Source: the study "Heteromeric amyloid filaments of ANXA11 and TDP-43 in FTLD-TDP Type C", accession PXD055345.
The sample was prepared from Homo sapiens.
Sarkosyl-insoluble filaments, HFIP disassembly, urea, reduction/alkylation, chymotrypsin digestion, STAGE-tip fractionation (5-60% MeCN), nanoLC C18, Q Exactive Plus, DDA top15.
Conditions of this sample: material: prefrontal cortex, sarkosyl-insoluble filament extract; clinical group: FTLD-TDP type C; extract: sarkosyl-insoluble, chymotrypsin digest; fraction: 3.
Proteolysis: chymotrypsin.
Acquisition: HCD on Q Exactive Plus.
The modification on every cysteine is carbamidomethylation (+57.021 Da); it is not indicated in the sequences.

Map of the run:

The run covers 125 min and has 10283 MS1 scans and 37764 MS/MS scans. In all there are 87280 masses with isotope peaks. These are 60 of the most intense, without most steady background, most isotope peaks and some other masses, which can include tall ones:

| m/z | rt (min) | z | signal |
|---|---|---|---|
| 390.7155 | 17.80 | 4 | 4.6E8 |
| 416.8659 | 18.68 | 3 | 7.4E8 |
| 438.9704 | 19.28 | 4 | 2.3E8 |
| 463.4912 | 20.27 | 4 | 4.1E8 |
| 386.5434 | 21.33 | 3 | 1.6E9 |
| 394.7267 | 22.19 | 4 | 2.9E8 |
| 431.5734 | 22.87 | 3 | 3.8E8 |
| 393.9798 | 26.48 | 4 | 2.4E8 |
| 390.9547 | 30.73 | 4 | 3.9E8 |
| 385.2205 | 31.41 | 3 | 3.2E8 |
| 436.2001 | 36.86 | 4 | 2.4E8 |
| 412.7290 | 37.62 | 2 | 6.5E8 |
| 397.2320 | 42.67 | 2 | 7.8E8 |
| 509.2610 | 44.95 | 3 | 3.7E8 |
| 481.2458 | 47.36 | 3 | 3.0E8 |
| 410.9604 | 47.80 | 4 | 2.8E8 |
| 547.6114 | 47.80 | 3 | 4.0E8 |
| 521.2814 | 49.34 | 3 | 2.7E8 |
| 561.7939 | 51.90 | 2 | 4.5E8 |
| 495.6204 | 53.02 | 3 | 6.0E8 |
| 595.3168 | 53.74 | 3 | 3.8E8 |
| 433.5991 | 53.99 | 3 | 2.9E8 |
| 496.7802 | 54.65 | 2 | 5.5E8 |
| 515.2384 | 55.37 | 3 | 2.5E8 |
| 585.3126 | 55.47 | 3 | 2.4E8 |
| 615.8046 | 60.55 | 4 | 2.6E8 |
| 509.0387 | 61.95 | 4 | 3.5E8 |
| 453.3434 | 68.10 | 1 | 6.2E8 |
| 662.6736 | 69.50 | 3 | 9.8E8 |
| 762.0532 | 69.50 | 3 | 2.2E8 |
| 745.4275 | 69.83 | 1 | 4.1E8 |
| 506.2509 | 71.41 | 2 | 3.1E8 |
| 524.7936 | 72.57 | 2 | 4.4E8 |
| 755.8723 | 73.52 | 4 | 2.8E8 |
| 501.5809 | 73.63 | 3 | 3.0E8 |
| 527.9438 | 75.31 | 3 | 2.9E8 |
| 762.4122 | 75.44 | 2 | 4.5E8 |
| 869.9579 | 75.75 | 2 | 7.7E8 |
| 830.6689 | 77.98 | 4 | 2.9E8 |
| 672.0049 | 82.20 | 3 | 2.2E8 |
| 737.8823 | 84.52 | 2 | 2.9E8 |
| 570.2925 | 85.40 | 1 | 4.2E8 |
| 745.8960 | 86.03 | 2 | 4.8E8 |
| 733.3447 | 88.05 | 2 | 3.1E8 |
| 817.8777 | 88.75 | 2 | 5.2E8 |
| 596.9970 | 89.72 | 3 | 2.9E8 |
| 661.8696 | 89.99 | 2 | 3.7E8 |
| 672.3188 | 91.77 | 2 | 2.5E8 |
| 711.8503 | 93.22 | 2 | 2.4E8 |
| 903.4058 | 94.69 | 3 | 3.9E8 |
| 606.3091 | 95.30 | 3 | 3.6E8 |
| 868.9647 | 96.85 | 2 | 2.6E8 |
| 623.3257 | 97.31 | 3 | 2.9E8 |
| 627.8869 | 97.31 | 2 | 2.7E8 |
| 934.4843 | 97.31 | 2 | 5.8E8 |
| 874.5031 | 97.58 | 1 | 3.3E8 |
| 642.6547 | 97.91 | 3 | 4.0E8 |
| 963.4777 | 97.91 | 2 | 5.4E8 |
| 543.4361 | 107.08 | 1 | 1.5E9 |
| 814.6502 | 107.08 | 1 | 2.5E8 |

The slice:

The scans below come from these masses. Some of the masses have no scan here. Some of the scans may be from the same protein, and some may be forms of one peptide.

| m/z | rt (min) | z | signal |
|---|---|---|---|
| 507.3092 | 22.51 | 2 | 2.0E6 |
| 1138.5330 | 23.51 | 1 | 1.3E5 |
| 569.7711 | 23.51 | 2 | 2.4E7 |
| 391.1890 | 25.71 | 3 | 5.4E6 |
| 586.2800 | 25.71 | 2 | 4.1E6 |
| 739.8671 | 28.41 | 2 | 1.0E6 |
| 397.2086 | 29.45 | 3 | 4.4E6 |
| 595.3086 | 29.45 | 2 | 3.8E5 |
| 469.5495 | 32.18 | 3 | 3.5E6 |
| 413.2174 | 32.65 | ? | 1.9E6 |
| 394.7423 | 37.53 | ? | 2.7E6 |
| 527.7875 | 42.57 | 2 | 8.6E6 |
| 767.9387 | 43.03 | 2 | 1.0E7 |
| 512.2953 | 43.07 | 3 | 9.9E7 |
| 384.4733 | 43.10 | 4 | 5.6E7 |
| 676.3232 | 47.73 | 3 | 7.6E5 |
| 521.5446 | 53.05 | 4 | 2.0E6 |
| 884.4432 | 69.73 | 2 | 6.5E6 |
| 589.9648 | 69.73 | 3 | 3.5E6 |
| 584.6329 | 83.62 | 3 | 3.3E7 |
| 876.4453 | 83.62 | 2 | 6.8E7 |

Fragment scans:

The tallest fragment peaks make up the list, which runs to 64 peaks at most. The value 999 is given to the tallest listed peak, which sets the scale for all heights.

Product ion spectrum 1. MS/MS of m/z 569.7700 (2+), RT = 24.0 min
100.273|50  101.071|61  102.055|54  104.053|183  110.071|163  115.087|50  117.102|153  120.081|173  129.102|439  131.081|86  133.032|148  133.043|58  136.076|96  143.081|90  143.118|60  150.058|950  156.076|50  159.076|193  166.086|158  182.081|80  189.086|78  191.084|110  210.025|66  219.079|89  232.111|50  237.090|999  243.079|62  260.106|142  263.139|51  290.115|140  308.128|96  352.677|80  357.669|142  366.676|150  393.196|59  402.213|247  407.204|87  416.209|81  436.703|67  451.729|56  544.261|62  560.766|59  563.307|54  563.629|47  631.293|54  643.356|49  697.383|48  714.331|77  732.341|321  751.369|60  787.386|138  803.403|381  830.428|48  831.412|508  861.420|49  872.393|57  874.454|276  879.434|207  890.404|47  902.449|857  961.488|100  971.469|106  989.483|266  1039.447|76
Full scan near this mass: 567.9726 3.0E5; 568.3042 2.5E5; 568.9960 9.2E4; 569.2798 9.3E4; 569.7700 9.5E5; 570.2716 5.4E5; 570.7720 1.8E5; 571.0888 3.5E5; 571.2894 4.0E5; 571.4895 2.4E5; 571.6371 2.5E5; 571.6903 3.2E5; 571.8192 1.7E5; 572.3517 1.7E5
Fragment annotation: 150.058 (y1), 237.090 (y2), 308.128 (y3), 751.369 (y7), 879.434 (y8), 260.106 (b2), 544.261 (b4), 631.293 (b5), 732.341 (b6), 366.676 (b6++), 831.412 (b7), 416.209 (b7++), 902.449 (b8), 451.729 (b8++), 989.483 (b9), 219.079 (y2-H2O), 290.115 (y3-H2O), 861.420 (y8-H2O), 714.331 (b6-H2O), 357.669 (b6-H2O++), 407.204 (b7-H2O++), 971.469 (b9-H2O), 232.111 (a2), 874.454 (a8), 961.488 (a9), 560.766 (p-H2O++), 131.081 (internal AS-CO), 159.076 (internal AS), 189.086 (internal ST), 101.071 (imm. Q), 104.053 (imm. M), 133.043 (imm. C(cam))
Peptide: VCQRSTVASM, 0.99
From: Calcium/calmodulin-dependent protein kinase type II subunit beta (CAMK2B, Q13554) (or a close relative)

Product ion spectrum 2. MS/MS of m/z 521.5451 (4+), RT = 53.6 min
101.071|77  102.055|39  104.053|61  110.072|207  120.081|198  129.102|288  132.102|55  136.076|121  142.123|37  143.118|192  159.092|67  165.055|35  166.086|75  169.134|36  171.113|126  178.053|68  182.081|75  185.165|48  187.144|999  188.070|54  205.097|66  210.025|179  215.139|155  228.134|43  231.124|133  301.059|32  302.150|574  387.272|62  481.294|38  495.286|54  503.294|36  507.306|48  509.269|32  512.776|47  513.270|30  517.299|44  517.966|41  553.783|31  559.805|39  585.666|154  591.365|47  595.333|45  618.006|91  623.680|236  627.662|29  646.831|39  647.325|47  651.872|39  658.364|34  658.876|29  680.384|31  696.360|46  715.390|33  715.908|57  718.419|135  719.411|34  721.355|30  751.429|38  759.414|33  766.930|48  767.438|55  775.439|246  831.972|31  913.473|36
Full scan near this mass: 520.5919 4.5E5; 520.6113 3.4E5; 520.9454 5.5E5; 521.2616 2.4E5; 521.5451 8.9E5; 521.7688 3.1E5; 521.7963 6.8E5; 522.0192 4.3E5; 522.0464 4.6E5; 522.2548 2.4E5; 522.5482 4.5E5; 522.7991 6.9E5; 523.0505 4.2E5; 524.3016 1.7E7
Fragment annotation: 205.097 (y1), 302.150 (y2), 680.384 (y5), 751.429 (y6), 509.269 (y8++), 585.666 (y15+++), 623.680 (y16+++), 215.139 (b2), 658.364 (b12-NH3++), 187.144 (a2), 228.134 (internal IN), 102.055 (imm. E), 110.072 (imm. H), 159.092 (imm. W)
Peptide: TINPAKRITAHEALKHPW, 0.90
From: Calcium/calmodulin-dependent protein kinase type II subunit beta (CAMK2B, Q13554)

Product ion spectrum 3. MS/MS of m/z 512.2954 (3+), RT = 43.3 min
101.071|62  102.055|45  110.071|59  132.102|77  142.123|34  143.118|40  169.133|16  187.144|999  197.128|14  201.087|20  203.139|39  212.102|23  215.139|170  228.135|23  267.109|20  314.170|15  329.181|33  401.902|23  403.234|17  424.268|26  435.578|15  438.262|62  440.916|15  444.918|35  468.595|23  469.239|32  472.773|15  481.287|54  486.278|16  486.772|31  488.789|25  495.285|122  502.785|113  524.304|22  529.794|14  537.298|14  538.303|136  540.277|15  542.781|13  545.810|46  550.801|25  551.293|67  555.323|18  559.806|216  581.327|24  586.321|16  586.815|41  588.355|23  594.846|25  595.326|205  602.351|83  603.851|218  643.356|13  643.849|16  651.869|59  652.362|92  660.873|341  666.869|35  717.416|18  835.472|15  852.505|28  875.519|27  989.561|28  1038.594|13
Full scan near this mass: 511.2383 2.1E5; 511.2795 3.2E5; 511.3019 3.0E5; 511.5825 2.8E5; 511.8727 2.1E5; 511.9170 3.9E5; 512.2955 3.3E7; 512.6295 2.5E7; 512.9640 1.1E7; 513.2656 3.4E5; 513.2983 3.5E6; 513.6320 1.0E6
Compared with scan 2, the neutral mass is about 548.29 Da lighter. Recurring here: scan 2's b2. Moved by the same mass, divided by the ion's charge: scan 2's y5 to 132.102 (y1 here), y6 to 203.139 (y2 here), y16+++ to 440.916 (y12+++ here).
Fragment annotation: 132.102 (y1), 203.139 (y2), 469.239 (y4), 540.277 (y5), 555.323 (y10++), 603.851 (y11++), 660.873 (y12++), 440.916 (y12+++), 717.416 (y13++), 215.139 (b2), 329.181 (b3), 602.351 (b11++), 666.869 (b12++), 314.170 (y3-H2O), 594.846 (y11-H2O++), 651.869 (y12-H2O++), 652.362 (y12-NH3++), 197.128 (b2-H2O), 187.144 (a2), 201.087 (internal EA), 212.102 (internal NP), 228.135 (internal IN), 267.109 (internal HE), 102.055 (imm. E), 110.071 (imm. H)
Peptide: TINPAKRITAHEAL, 0.99
From: Calcium/calmodulin-dependent protein kinase type II subunit beta (CAMK2B, Q13554)

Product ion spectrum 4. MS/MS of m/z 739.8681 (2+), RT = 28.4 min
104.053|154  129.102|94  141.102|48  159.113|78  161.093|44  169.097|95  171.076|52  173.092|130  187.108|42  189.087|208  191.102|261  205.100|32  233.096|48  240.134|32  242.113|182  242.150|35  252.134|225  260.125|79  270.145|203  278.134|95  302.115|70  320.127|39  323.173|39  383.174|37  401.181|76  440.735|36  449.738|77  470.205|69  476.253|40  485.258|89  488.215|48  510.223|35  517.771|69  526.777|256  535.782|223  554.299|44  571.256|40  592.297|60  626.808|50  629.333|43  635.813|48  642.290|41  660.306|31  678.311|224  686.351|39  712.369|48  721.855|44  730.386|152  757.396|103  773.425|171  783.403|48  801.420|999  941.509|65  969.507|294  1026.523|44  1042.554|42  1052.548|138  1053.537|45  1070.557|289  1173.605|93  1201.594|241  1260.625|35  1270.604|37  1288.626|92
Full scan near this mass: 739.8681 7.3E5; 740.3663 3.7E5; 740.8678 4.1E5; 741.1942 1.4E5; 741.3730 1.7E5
Fragment annotation: 191.102 (y2), 278.134 (y3), 510.223 (y5), 678.311 (y7), 187.108 (b2), 629.333 (b6), 730.386 (b7), 801.420 (b8), 449.738 (b9++), 969.507 (b10), 485.258 (b10++), 1070.557 (b11), 535.782 (b11++), 1201.594 (b12), 1288.626 (b13), 173.092 (y2-H2O), 260.125 (y3-H2O), 660.306 (y7-H2O), 169.097 (b2-H2O), 712.369 (b7-H2O), 783.403 (b8-H2O), 440.735 (b9-H2O++), 476.253 (b10-H2O++), 1052.548 (b11-H2O), 1053.537 (b11-NH3), 526.777 (b11-H2O++), 592.297 (b12-H2O++), 635.813 (b13-H2O++), 159.113 (a2), 773.425 (a8), 941.509 (a10), 1173.605 (a12), 161.093 (internal ST-CO), 171.076 (internal ST-H2O), 189.087 (internal ST), 205.100 (internal TM-CO), 233.096 (internal TM), 240.134 (internal APA), 252.134 (internal TAP-H2O), 270.145 (internal TAP), 302.115 (internal TMS-H2O), 320.127 (internal TMS), 488.215 (internal PATMS), 104.053 (imm. M)
Peptide: SVGRQTTAPATMSTA, 0.99
From: Calcium/calmodulin-dependent protein kinase type II subunit beta (CAMK2B, Q13554)

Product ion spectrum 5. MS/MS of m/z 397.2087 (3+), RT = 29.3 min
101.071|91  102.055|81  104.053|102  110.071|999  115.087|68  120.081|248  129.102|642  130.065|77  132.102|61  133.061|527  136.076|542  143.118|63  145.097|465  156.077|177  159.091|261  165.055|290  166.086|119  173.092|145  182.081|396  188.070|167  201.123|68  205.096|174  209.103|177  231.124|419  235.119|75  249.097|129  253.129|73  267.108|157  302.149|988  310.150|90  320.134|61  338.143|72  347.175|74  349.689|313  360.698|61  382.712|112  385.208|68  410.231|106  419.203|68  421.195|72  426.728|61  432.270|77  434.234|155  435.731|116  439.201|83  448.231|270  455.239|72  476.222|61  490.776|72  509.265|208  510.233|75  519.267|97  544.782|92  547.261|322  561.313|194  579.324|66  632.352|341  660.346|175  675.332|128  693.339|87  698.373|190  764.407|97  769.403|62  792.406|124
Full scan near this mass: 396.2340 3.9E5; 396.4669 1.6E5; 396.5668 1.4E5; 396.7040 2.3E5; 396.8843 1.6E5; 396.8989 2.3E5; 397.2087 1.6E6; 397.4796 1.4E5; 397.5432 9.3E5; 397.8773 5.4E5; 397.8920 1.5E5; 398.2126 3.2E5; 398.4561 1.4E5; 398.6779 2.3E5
Relative to scan 2, the neutral mass is about 893.55 Da lighter. Recurring here: that scan's y1, y2 and y8++.
Fragment annotation: 205.096 (y1), 302.149 (y2), 509.265 (y8++), 544.782 (y9++), 173.092 (b2), 310.150 (b3), 510.233 (b5), 421.195 (y3-H2O), 435.731 (b8-H2O++), 145.097 (a2), 320.134 (internal AHE-H2O), 338.143 (internal AHE), 102.055 (imm. E), 110.071 (imm. H), 159.091 (imm. W)
Peptide: TAHEALKHPW, 0.99
From: Calcium/calmodulin-dependent protein kinase type II subunit beta (CAMK2B, Q13554)

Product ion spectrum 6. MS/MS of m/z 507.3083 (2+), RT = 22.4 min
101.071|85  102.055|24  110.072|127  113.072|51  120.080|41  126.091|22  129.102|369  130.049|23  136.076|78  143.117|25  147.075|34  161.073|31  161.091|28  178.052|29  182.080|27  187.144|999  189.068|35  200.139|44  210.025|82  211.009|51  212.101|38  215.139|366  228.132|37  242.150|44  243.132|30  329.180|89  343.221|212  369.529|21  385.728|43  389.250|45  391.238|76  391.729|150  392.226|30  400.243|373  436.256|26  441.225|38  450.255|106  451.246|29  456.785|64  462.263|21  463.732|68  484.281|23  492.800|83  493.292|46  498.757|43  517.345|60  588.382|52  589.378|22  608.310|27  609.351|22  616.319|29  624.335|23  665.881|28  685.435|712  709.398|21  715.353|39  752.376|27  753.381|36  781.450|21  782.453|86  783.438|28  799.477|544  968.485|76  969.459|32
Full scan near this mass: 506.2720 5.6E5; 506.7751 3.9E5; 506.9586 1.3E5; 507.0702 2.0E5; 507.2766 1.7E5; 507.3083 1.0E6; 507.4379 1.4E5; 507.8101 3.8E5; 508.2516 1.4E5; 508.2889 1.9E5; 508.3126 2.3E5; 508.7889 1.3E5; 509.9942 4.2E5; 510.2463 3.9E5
Against scan 3, the neutral mass is about 521.26 Da lighter. Recurring here: scan 3's b2 and b3. Shifted by that mass, divided by the ion's charge: scan 3's y11++ to 343.221 (y6++ here), y12++ to 400.243 (y7++ here), y13++ to 456.785 (y8++ here).
Fragment annotation: 389.250 (y3), 517.345 (y4), 588.382 (y5), 685.435 (y6), 343.221 (y6++), 799.477 (y7), 400.243 (y7++), 456.785 (y8++), 215.139 (b2), 329.180 (b3), 391.238 (b7++), 102.055 (y1-H2O), 782.453 (y7-NH3), 391.729 (y7-NH3++), 187.144 (a2), 200.139 (internal AK), 212.101 (internal NP), 228.132 (internal IN)
Peptide: TINPAKRIT, 0.99
From: Calcium/calmodulin-dependent protein kinase type II subunit beta (CAMK2B, Q13554) (or a close relative)

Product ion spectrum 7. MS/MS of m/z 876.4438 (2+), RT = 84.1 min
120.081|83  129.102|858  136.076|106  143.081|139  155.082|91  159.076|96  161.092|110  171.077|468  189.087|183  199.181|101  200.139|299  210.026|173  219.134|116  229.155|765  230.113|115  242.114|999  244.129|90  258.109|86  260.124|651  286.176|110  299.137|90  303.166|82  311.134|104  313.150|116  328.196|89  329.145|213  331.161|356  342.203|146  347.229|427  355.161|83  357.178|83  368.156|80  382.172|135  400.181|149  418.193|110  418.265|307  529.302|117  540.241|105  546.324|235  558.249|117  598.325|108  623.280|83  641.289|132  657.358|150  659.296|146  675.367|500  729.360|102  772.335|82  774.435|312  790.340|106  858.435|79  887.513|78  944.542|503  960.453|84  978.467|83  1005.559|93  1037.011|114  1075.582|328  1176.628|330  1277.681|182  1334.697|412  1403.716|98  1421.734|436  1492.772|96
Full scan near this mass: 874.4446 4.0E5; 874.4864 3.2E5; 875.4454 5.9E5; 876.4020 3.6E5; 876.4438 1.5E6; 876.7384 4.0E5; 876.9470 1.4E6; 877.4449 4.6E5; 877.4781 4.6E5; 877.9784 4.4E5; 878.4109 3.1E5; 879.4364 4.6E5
Fragment annotation: 219.134 (y2), 347.229 (y3), 418.265 (y4), 546.324 (y5), 675.367 (y6), 774.435 (y7), 887.513 (y8), 944.542 (y9), 1075.582 (y10), 1176.628 (y11), 1277.681 (y12), 1334.697 (y13), 1421.734 (y14), 1492.772 (y15), 189.087 (b2), 260.124 (b3), 331.161 (b4), 418.193 (b5), 529.302 (y5-NH3), 657.358 (y6-H2O), 1403.716 (y14-H2O), 171.077 (b2-H2O), 242.114 (b3-H2O), 313.150 (b4-H2O), 400.181 (b5-H2O), 558.249 (b7-H2O), 659.296 (b8-H2O), 790.340 (b9-H2O), 960.453 (b11-H2O), 161.092 (a2), 303.166 (a4), 143.081 (internal AA), 159.076 (internal AS), 200.139 (internal AK), 230.113 (internal AAS), 244.129 (internal TAA), 258.109 (internal EQ), 311.134 (internal EQA-H2O), 328.196 (internal QAK), 329.145 (internal EQA), 342.203 (internal LVE), 357.178 (internal VEQ)
Peptide: STAASGTTMGLVEQAKSL, 0.99
From: Calcium/calmodulin-dependent protein kinase type II subunit beta (CAMK2B, Q13554)

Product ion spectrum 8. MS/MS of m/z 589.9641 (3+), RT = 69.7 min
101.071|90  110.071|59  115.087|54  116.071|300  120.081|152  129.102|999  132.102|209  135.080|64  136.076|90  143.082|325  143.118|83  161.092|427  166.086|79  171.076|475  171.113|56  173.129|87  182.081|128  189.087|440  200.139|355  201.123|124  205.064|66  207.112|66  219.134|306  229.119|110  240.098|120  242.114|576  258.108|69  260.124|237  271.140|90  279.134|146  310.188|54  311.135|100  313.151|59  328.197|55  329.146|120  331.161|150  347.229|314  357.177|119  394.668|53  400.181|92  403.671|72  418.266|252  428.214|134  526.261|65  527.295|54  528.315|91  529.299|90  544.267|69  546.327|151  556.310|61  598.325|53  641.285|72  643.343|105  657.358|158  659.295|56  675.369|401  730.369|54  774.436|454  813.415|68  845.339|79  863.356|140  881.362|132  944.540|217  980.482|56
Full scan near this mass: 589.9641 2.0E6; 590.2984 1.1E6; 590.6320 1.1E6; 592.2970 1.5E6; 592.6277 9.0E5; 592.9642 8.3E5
Against scan 7, the neutral mass is about 16.00 Da heavier. Shared peaks include that scan's b4, y2, y3, y4, y5, y6, y7 and y9.
Fragment annotation: 132.102 (y1), 219.134 (y2), 347.229 (y3), 418.266 (y4), 546.327 (y5), 675.369 (y6), 774.436 (y7), 944.540 (y9), 189.087 (b2), 260.124 (b3), 331.161 (b4), 881.362 (b10), 201.123 (y2-H2O), 528.315 (y5-H2O), 529.299 (y5-NH3), 657.358 (y6-H2O), 171.076 (b2-H2O), 242.114 (b3-H2O), 313.151 (b4-H2O), 400.181 (b5-H2O), 659.295 (b8-H2O), 863.356 (b10-H2O), 161.092 (a2), 115.087 (internal AA-CO), 143.082 (internal AA), 143.118 (internal GL-CO), 171.113 (internal GL), 200.139 (internal AK), 205.064 (internal M[Oxidation]G), 229.119 (internal VE), 240.098 (internal EQ-H2O), 258.108 (internal EQ), 311.135 (internal EQA-H2O), 328.197 (internal QAK), 329.146 (internal EQA), 357.177 (internal VEQ), 428.214 (internal VEQA), 101.071 (imm. Q)
Peptide: STAASGTTM[Oxidation]GLVEQAKSL, 0.99
From: Calcium/calmodulin-dependent protein kinase type II subunit beta (CAMK2B, Q13554)

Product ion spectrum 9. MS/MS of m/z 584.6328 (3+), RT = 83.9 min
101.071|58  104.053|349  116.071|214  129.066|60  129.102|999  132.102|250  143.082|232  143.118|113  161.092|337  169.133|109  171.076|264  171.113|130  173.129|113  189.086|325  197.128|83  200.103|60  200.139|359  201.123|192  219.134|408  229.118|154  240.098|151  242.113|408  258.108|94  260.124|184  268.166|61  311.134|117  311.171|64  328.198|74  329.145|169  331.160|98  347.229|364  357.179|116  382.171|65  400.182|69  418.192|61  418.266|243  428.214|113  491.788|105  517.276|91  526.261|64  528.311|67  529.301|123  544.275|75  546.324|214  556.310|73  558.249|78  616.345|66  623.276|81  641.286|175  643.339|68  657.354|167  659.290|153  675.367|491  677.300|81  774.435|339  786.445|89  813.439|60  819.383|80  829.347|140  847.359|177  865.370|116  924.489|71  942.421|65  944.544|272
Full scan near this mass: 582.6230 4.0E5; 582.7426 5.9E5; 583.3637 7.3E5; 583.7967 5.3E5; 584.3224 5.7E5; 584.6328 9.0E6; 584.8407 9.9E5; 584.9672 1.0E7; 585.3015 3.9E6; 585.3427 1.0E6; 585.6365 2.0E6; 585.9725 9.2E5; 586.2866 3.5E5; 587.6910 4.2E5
The same neutral mass as scan 7, at another charge and at about the same time. Shared peaks include that scan's b5, y2, y3, y4, y5, y6, y7 and y9.
Fragment annotation: 132.102 (y1), 219.134 (y2), 347.229 (y3), 418.266 (y4), 546.324 (y5), 675.367 (y6), 774.435 (y7), 944.544 (y9), 189.086 (b2), 260.124 (b3), 331.160 (b4), 418.192 (b5), 865.370 (b10), 201.123 (y2-H2O), 528.311 (y5-H2O), 529.301 (y5-NH3), 657.354 (y6-H2O), 171.076 (b2-H2O), 242.113 (b3-H2O), 400.182 (b5-H2O), 558.249 (b7-H2O), 847.359 (b10-H2O), 161.092 (a2), 143.082 (internal AA), 143.118 (internal GL-CO), 171.113 (internal GL), 200.103 (internal QA), 200.139 (internal AK), 229.118 (internal VE), 240.098 (internal EQ-H2O), 258.108 (internal EQ), 311.134 (internal EQA-H2O), 328.198 (internal QAK), 329.145 (internal EQA), 357.179 (internal VEQ), 428.214 (internal VEQA), 101.071 (imm. Q), 104.053 (imm. M)
Peptide: STAASGTTMGLVEQAKSL, 0.99
From: Calcium/calmodulin-dependent protein kinase type II subunit beta (CAMK2B, Q13554)

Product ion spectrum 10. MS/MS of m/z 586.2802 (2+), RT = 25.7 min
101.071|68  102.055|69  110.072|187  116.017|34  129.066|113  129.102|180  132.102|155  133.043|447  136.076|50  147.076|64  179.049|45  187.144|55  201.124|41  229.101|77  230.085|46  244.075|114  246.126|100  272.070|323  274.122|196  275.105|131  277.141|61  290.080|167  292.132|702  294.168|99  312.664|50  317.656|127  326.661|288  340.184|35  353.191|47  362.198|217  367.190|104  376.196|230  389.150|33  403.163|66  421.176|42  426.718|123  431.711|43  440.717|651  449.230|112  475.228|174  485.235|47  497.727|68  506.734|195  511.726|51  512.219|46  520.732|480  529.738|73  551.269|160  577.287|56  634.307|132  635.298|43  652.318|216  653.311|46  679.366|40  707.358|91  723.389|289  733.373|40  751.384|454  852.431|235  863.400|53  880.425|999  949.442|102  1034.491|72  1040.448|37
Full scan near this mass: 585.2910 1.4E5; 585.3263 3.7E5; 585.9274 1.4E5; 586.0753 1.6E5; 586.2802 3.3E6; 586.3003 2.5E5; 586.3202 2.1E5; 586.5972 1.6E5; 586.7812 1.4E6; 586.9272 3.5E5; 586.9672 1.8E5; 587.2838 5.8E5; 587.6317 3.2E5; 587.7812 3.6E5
Fragment annotation: 132.102 (y1), 292.132 (y2), 421.176 (y3), 1034.491 (y8), 294.168 (b2), 551.269 (b4), 652.318 (b5), 326.661 (b5++), 751.384 (b6), 376.196 (b6++), 880.425 (b7), 440.717 (b7++), 1040.448 (b8), 520.732 (b8++), 274.122 (y2-H2O), 403.163 (y3-H2O), 277.141 (b2-NH3), 634.307 (b5-H2O), 317.656 (b5-H2O++), 733.373 (b6-H2O), 367.190 (b6-H2O++), 863.400 (b7-NH3), 431.711 (b7-H2O++), 511.726 (b8-H2O++), 512.219 (b8-NH3++), 723.389 (a6), 852.431 (a7), 201.124 (internal TV), 272.070 (internal EC-H2O), 290.080 (internal EC), 389.150 (internal VEC), 101.071 (imm. Q), 102.055 (imm. E), 110.072 (imm. H), 133.043 (imm. C(cam))
Peptide: HRQETVECL, 0.99
From: Calcium/calmodulin-dependent protein kinase type II subunit beta (CAMK2B, Q13554) (or a close relative)

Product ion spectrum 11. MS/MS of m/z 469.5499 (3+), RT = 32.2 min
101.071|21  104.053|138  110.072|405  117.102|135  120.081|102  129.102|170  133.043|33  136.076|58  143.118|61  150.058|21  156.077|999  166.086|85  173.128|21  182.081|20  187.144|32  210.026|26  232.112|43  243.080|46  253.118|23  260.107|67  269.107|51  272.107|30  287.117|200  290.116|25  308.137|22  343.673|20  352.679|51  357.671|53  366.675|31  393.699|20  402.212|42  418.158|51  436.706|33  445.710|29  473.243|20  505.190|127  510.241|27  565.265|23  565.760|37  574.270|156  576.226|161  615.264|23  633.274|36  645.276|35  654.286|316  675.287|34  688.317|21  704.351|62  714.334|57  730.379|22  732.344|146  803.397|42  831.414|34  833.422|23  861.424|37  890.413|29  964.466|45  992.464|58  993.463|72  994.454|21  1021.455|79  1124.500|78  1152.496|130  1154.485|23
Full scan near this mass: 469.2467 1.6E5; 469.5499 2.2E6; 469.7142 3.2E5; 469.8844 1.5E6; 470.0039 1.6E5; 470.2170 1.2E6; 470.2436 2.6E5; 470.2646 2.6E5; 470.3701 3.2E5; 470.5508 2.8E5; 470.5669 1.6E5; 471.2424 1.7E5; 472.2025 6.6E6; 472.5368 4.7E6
Relative to scan 1, this peptide measures about 268.10 Da heavier. Shared peaks include scan 1's b2, b6, b6++ and b7. Moved by the same mass: that scan's y1 to 418.158 (y3 here), y2 to 505.190 (y4 here), y3 to 576.226 (y5 here).
Fragment annotation: 156.077 (y1), 287.117 (y2), 418.158 (y3), 505.190 (y4), 576.226 (y5), 510.241 (y9++), 574.270 (y10++), 654.286 (y11++), 260.107 (b2), 732.344 (b6), 366.675 (b6++), 831.414 (b7), 269.107 (y2-H2O), 565.265 (y10-H2O++), 565.760 (y10-NH3++), 645.276 (y11-H2O++), 714.334 (b6-H2O), 357.671 (b6-H2O++), 232.112 (a2), 704.351 (a6), 272.107 (internal ASM-H2O), 290.116 (internal ASM), 473.243 (internal QRST), 101.071 (imm. Q), 104.053 (imm. M), 110.072 (imm. H), 133.043 (imm. C(cam))
Peptide: VCQRSTVASMMH, 0.99
From: Calcium/calmodulin-dependent protein kinase type II subunit beta (CAMK2B, Q13554) (or a close relative)

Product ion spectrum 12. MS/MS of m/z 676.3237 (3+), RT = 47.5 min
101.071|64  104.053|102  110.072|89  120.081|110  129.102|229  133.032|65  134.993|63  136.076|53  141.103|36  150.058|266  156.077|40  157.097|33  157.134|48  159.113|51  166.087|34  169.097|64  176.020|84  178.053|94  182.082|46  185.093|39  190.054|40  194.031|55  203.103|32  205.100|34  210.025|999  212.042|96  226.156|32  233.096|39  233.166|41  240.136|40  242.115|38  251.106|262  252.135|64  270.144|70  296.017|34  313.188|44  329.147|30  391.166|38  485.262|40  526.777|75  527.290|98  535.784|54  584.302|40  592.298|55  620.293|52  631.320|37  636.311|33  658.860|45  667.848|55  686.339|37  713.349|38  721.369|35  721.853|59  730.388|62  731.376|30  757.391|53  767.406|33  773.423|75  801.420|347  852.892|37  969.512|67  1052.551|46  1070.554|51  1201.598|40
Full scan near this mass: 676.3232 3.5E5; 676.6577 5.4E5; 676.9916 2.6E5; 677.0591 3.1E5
Compared with scan 4, this peptide measures about 548.23 Da heavier. Shared peaks include scan 4's b7, b8, b10, b10++, b11, b11++ and b12.
Fragment annotation: 150.058 (y1), 251.106 (y2), 730.388 (b7), 801.420 (b8), 969.512 (b10), 485.262 (b10++), 1070.554 (b11), 535.784 (b11++), 1201.598 (b12), 233.096 (y2-H2O), 391.166 (y4-H2O), 169.097 (b2-H2O), 713.349 (b7-NH3), 1052.551 (b11-H2O), 526.777 (b11-H2O++), 592.298 (b12-H2O++), 636.311 (b13-NH3++), 686.339 (b14-H2O++), 721.853 (b15-H2O++), 159.113 (a2), 773.423 (a8), 240.136 (internal APA), 252.135 (internal TAP-H2O), 270.144 (internal TAP), 101.071 (imm. Q), 104.053 (imm. M)
Peptide: SVGRQTTAPATMSTAASGTTM, 0.90
From: Calcium/calmodulin-dependent protein kinase type II subunit beta (CAMK2B, Q13554)

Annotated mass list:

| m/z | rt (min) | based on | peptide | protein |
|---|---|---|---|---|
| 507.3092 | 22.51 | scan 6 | TINPAKRIT | CAMK2B (or a close relative) |
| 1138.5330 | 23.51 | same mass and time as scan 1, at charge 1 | VCQRSTVASM | CAMK2B (or a close relative) |
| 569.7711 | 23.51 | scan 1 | VCQRSTVASM | CAMK2B (or a close relative) |
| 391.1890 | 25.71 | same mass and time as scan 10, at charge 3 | HRQETVECL | CAMK2B (or a close relative) |
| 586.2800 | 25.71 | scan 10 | HRQETVECL | CAMK2B (or a close relative) |
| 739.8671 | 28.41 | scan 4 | SVGRQTTAPATMSTA | CAMK2B |
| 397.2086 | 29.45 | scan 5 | TAHEALKHPW | CAMK2B |
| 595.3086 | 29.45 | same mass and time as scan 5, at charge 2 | TAHEALKHPW | CAMK2B |
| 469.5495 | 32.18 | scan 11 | VCQRSTVASMMH | CAMK2B (or a close relative) |
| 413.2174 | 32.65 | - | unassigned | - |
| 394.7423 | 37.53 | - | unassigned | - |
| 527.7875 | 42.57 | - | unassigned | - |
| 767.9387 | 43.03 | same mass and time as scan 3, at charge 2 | TINPAKRITAHEAL | CAMK2B |
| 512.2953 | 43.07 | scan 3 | TINPAKRITAHEAL | CAMK2B |
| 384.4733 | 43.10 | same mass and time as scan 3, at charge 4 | TINPAKRITAHEAL | CAMK2B |
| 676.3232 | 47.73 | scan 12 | SVGRQTTAPATMSTAASGTTM | CAMK2B |
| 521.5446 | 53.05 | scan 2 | TINPAKRITAHEALKHPW | CAMK2B |
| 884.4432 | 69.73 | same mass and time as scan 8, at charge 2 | STAASGTTM[Oxidation]GLVEQAKSL | CAMK2B |
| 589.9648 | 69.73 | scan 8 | STAASGTTM[Oxidation]GLVEQAKSL | CAMK2B |
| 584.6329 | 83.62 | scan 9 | STAASGTTMGLVEQAKSL | CAMK2B |
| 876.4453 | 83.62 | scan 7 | STAASGTTMGLVEQAKSL | CAMK2B |

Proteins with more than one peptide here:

- Scans 1, 2, 3, 4, 5, 6, 7, 8, 9, 10, 11 and 12: 10 peptides of Calcium/calmodulin-dependent protein kinase type II subunit beta (CAMK2B, Q13554). These scans cover residues 254-291 and 315-344 of its 666 residues. 4 of the peptides could also come from a close relative.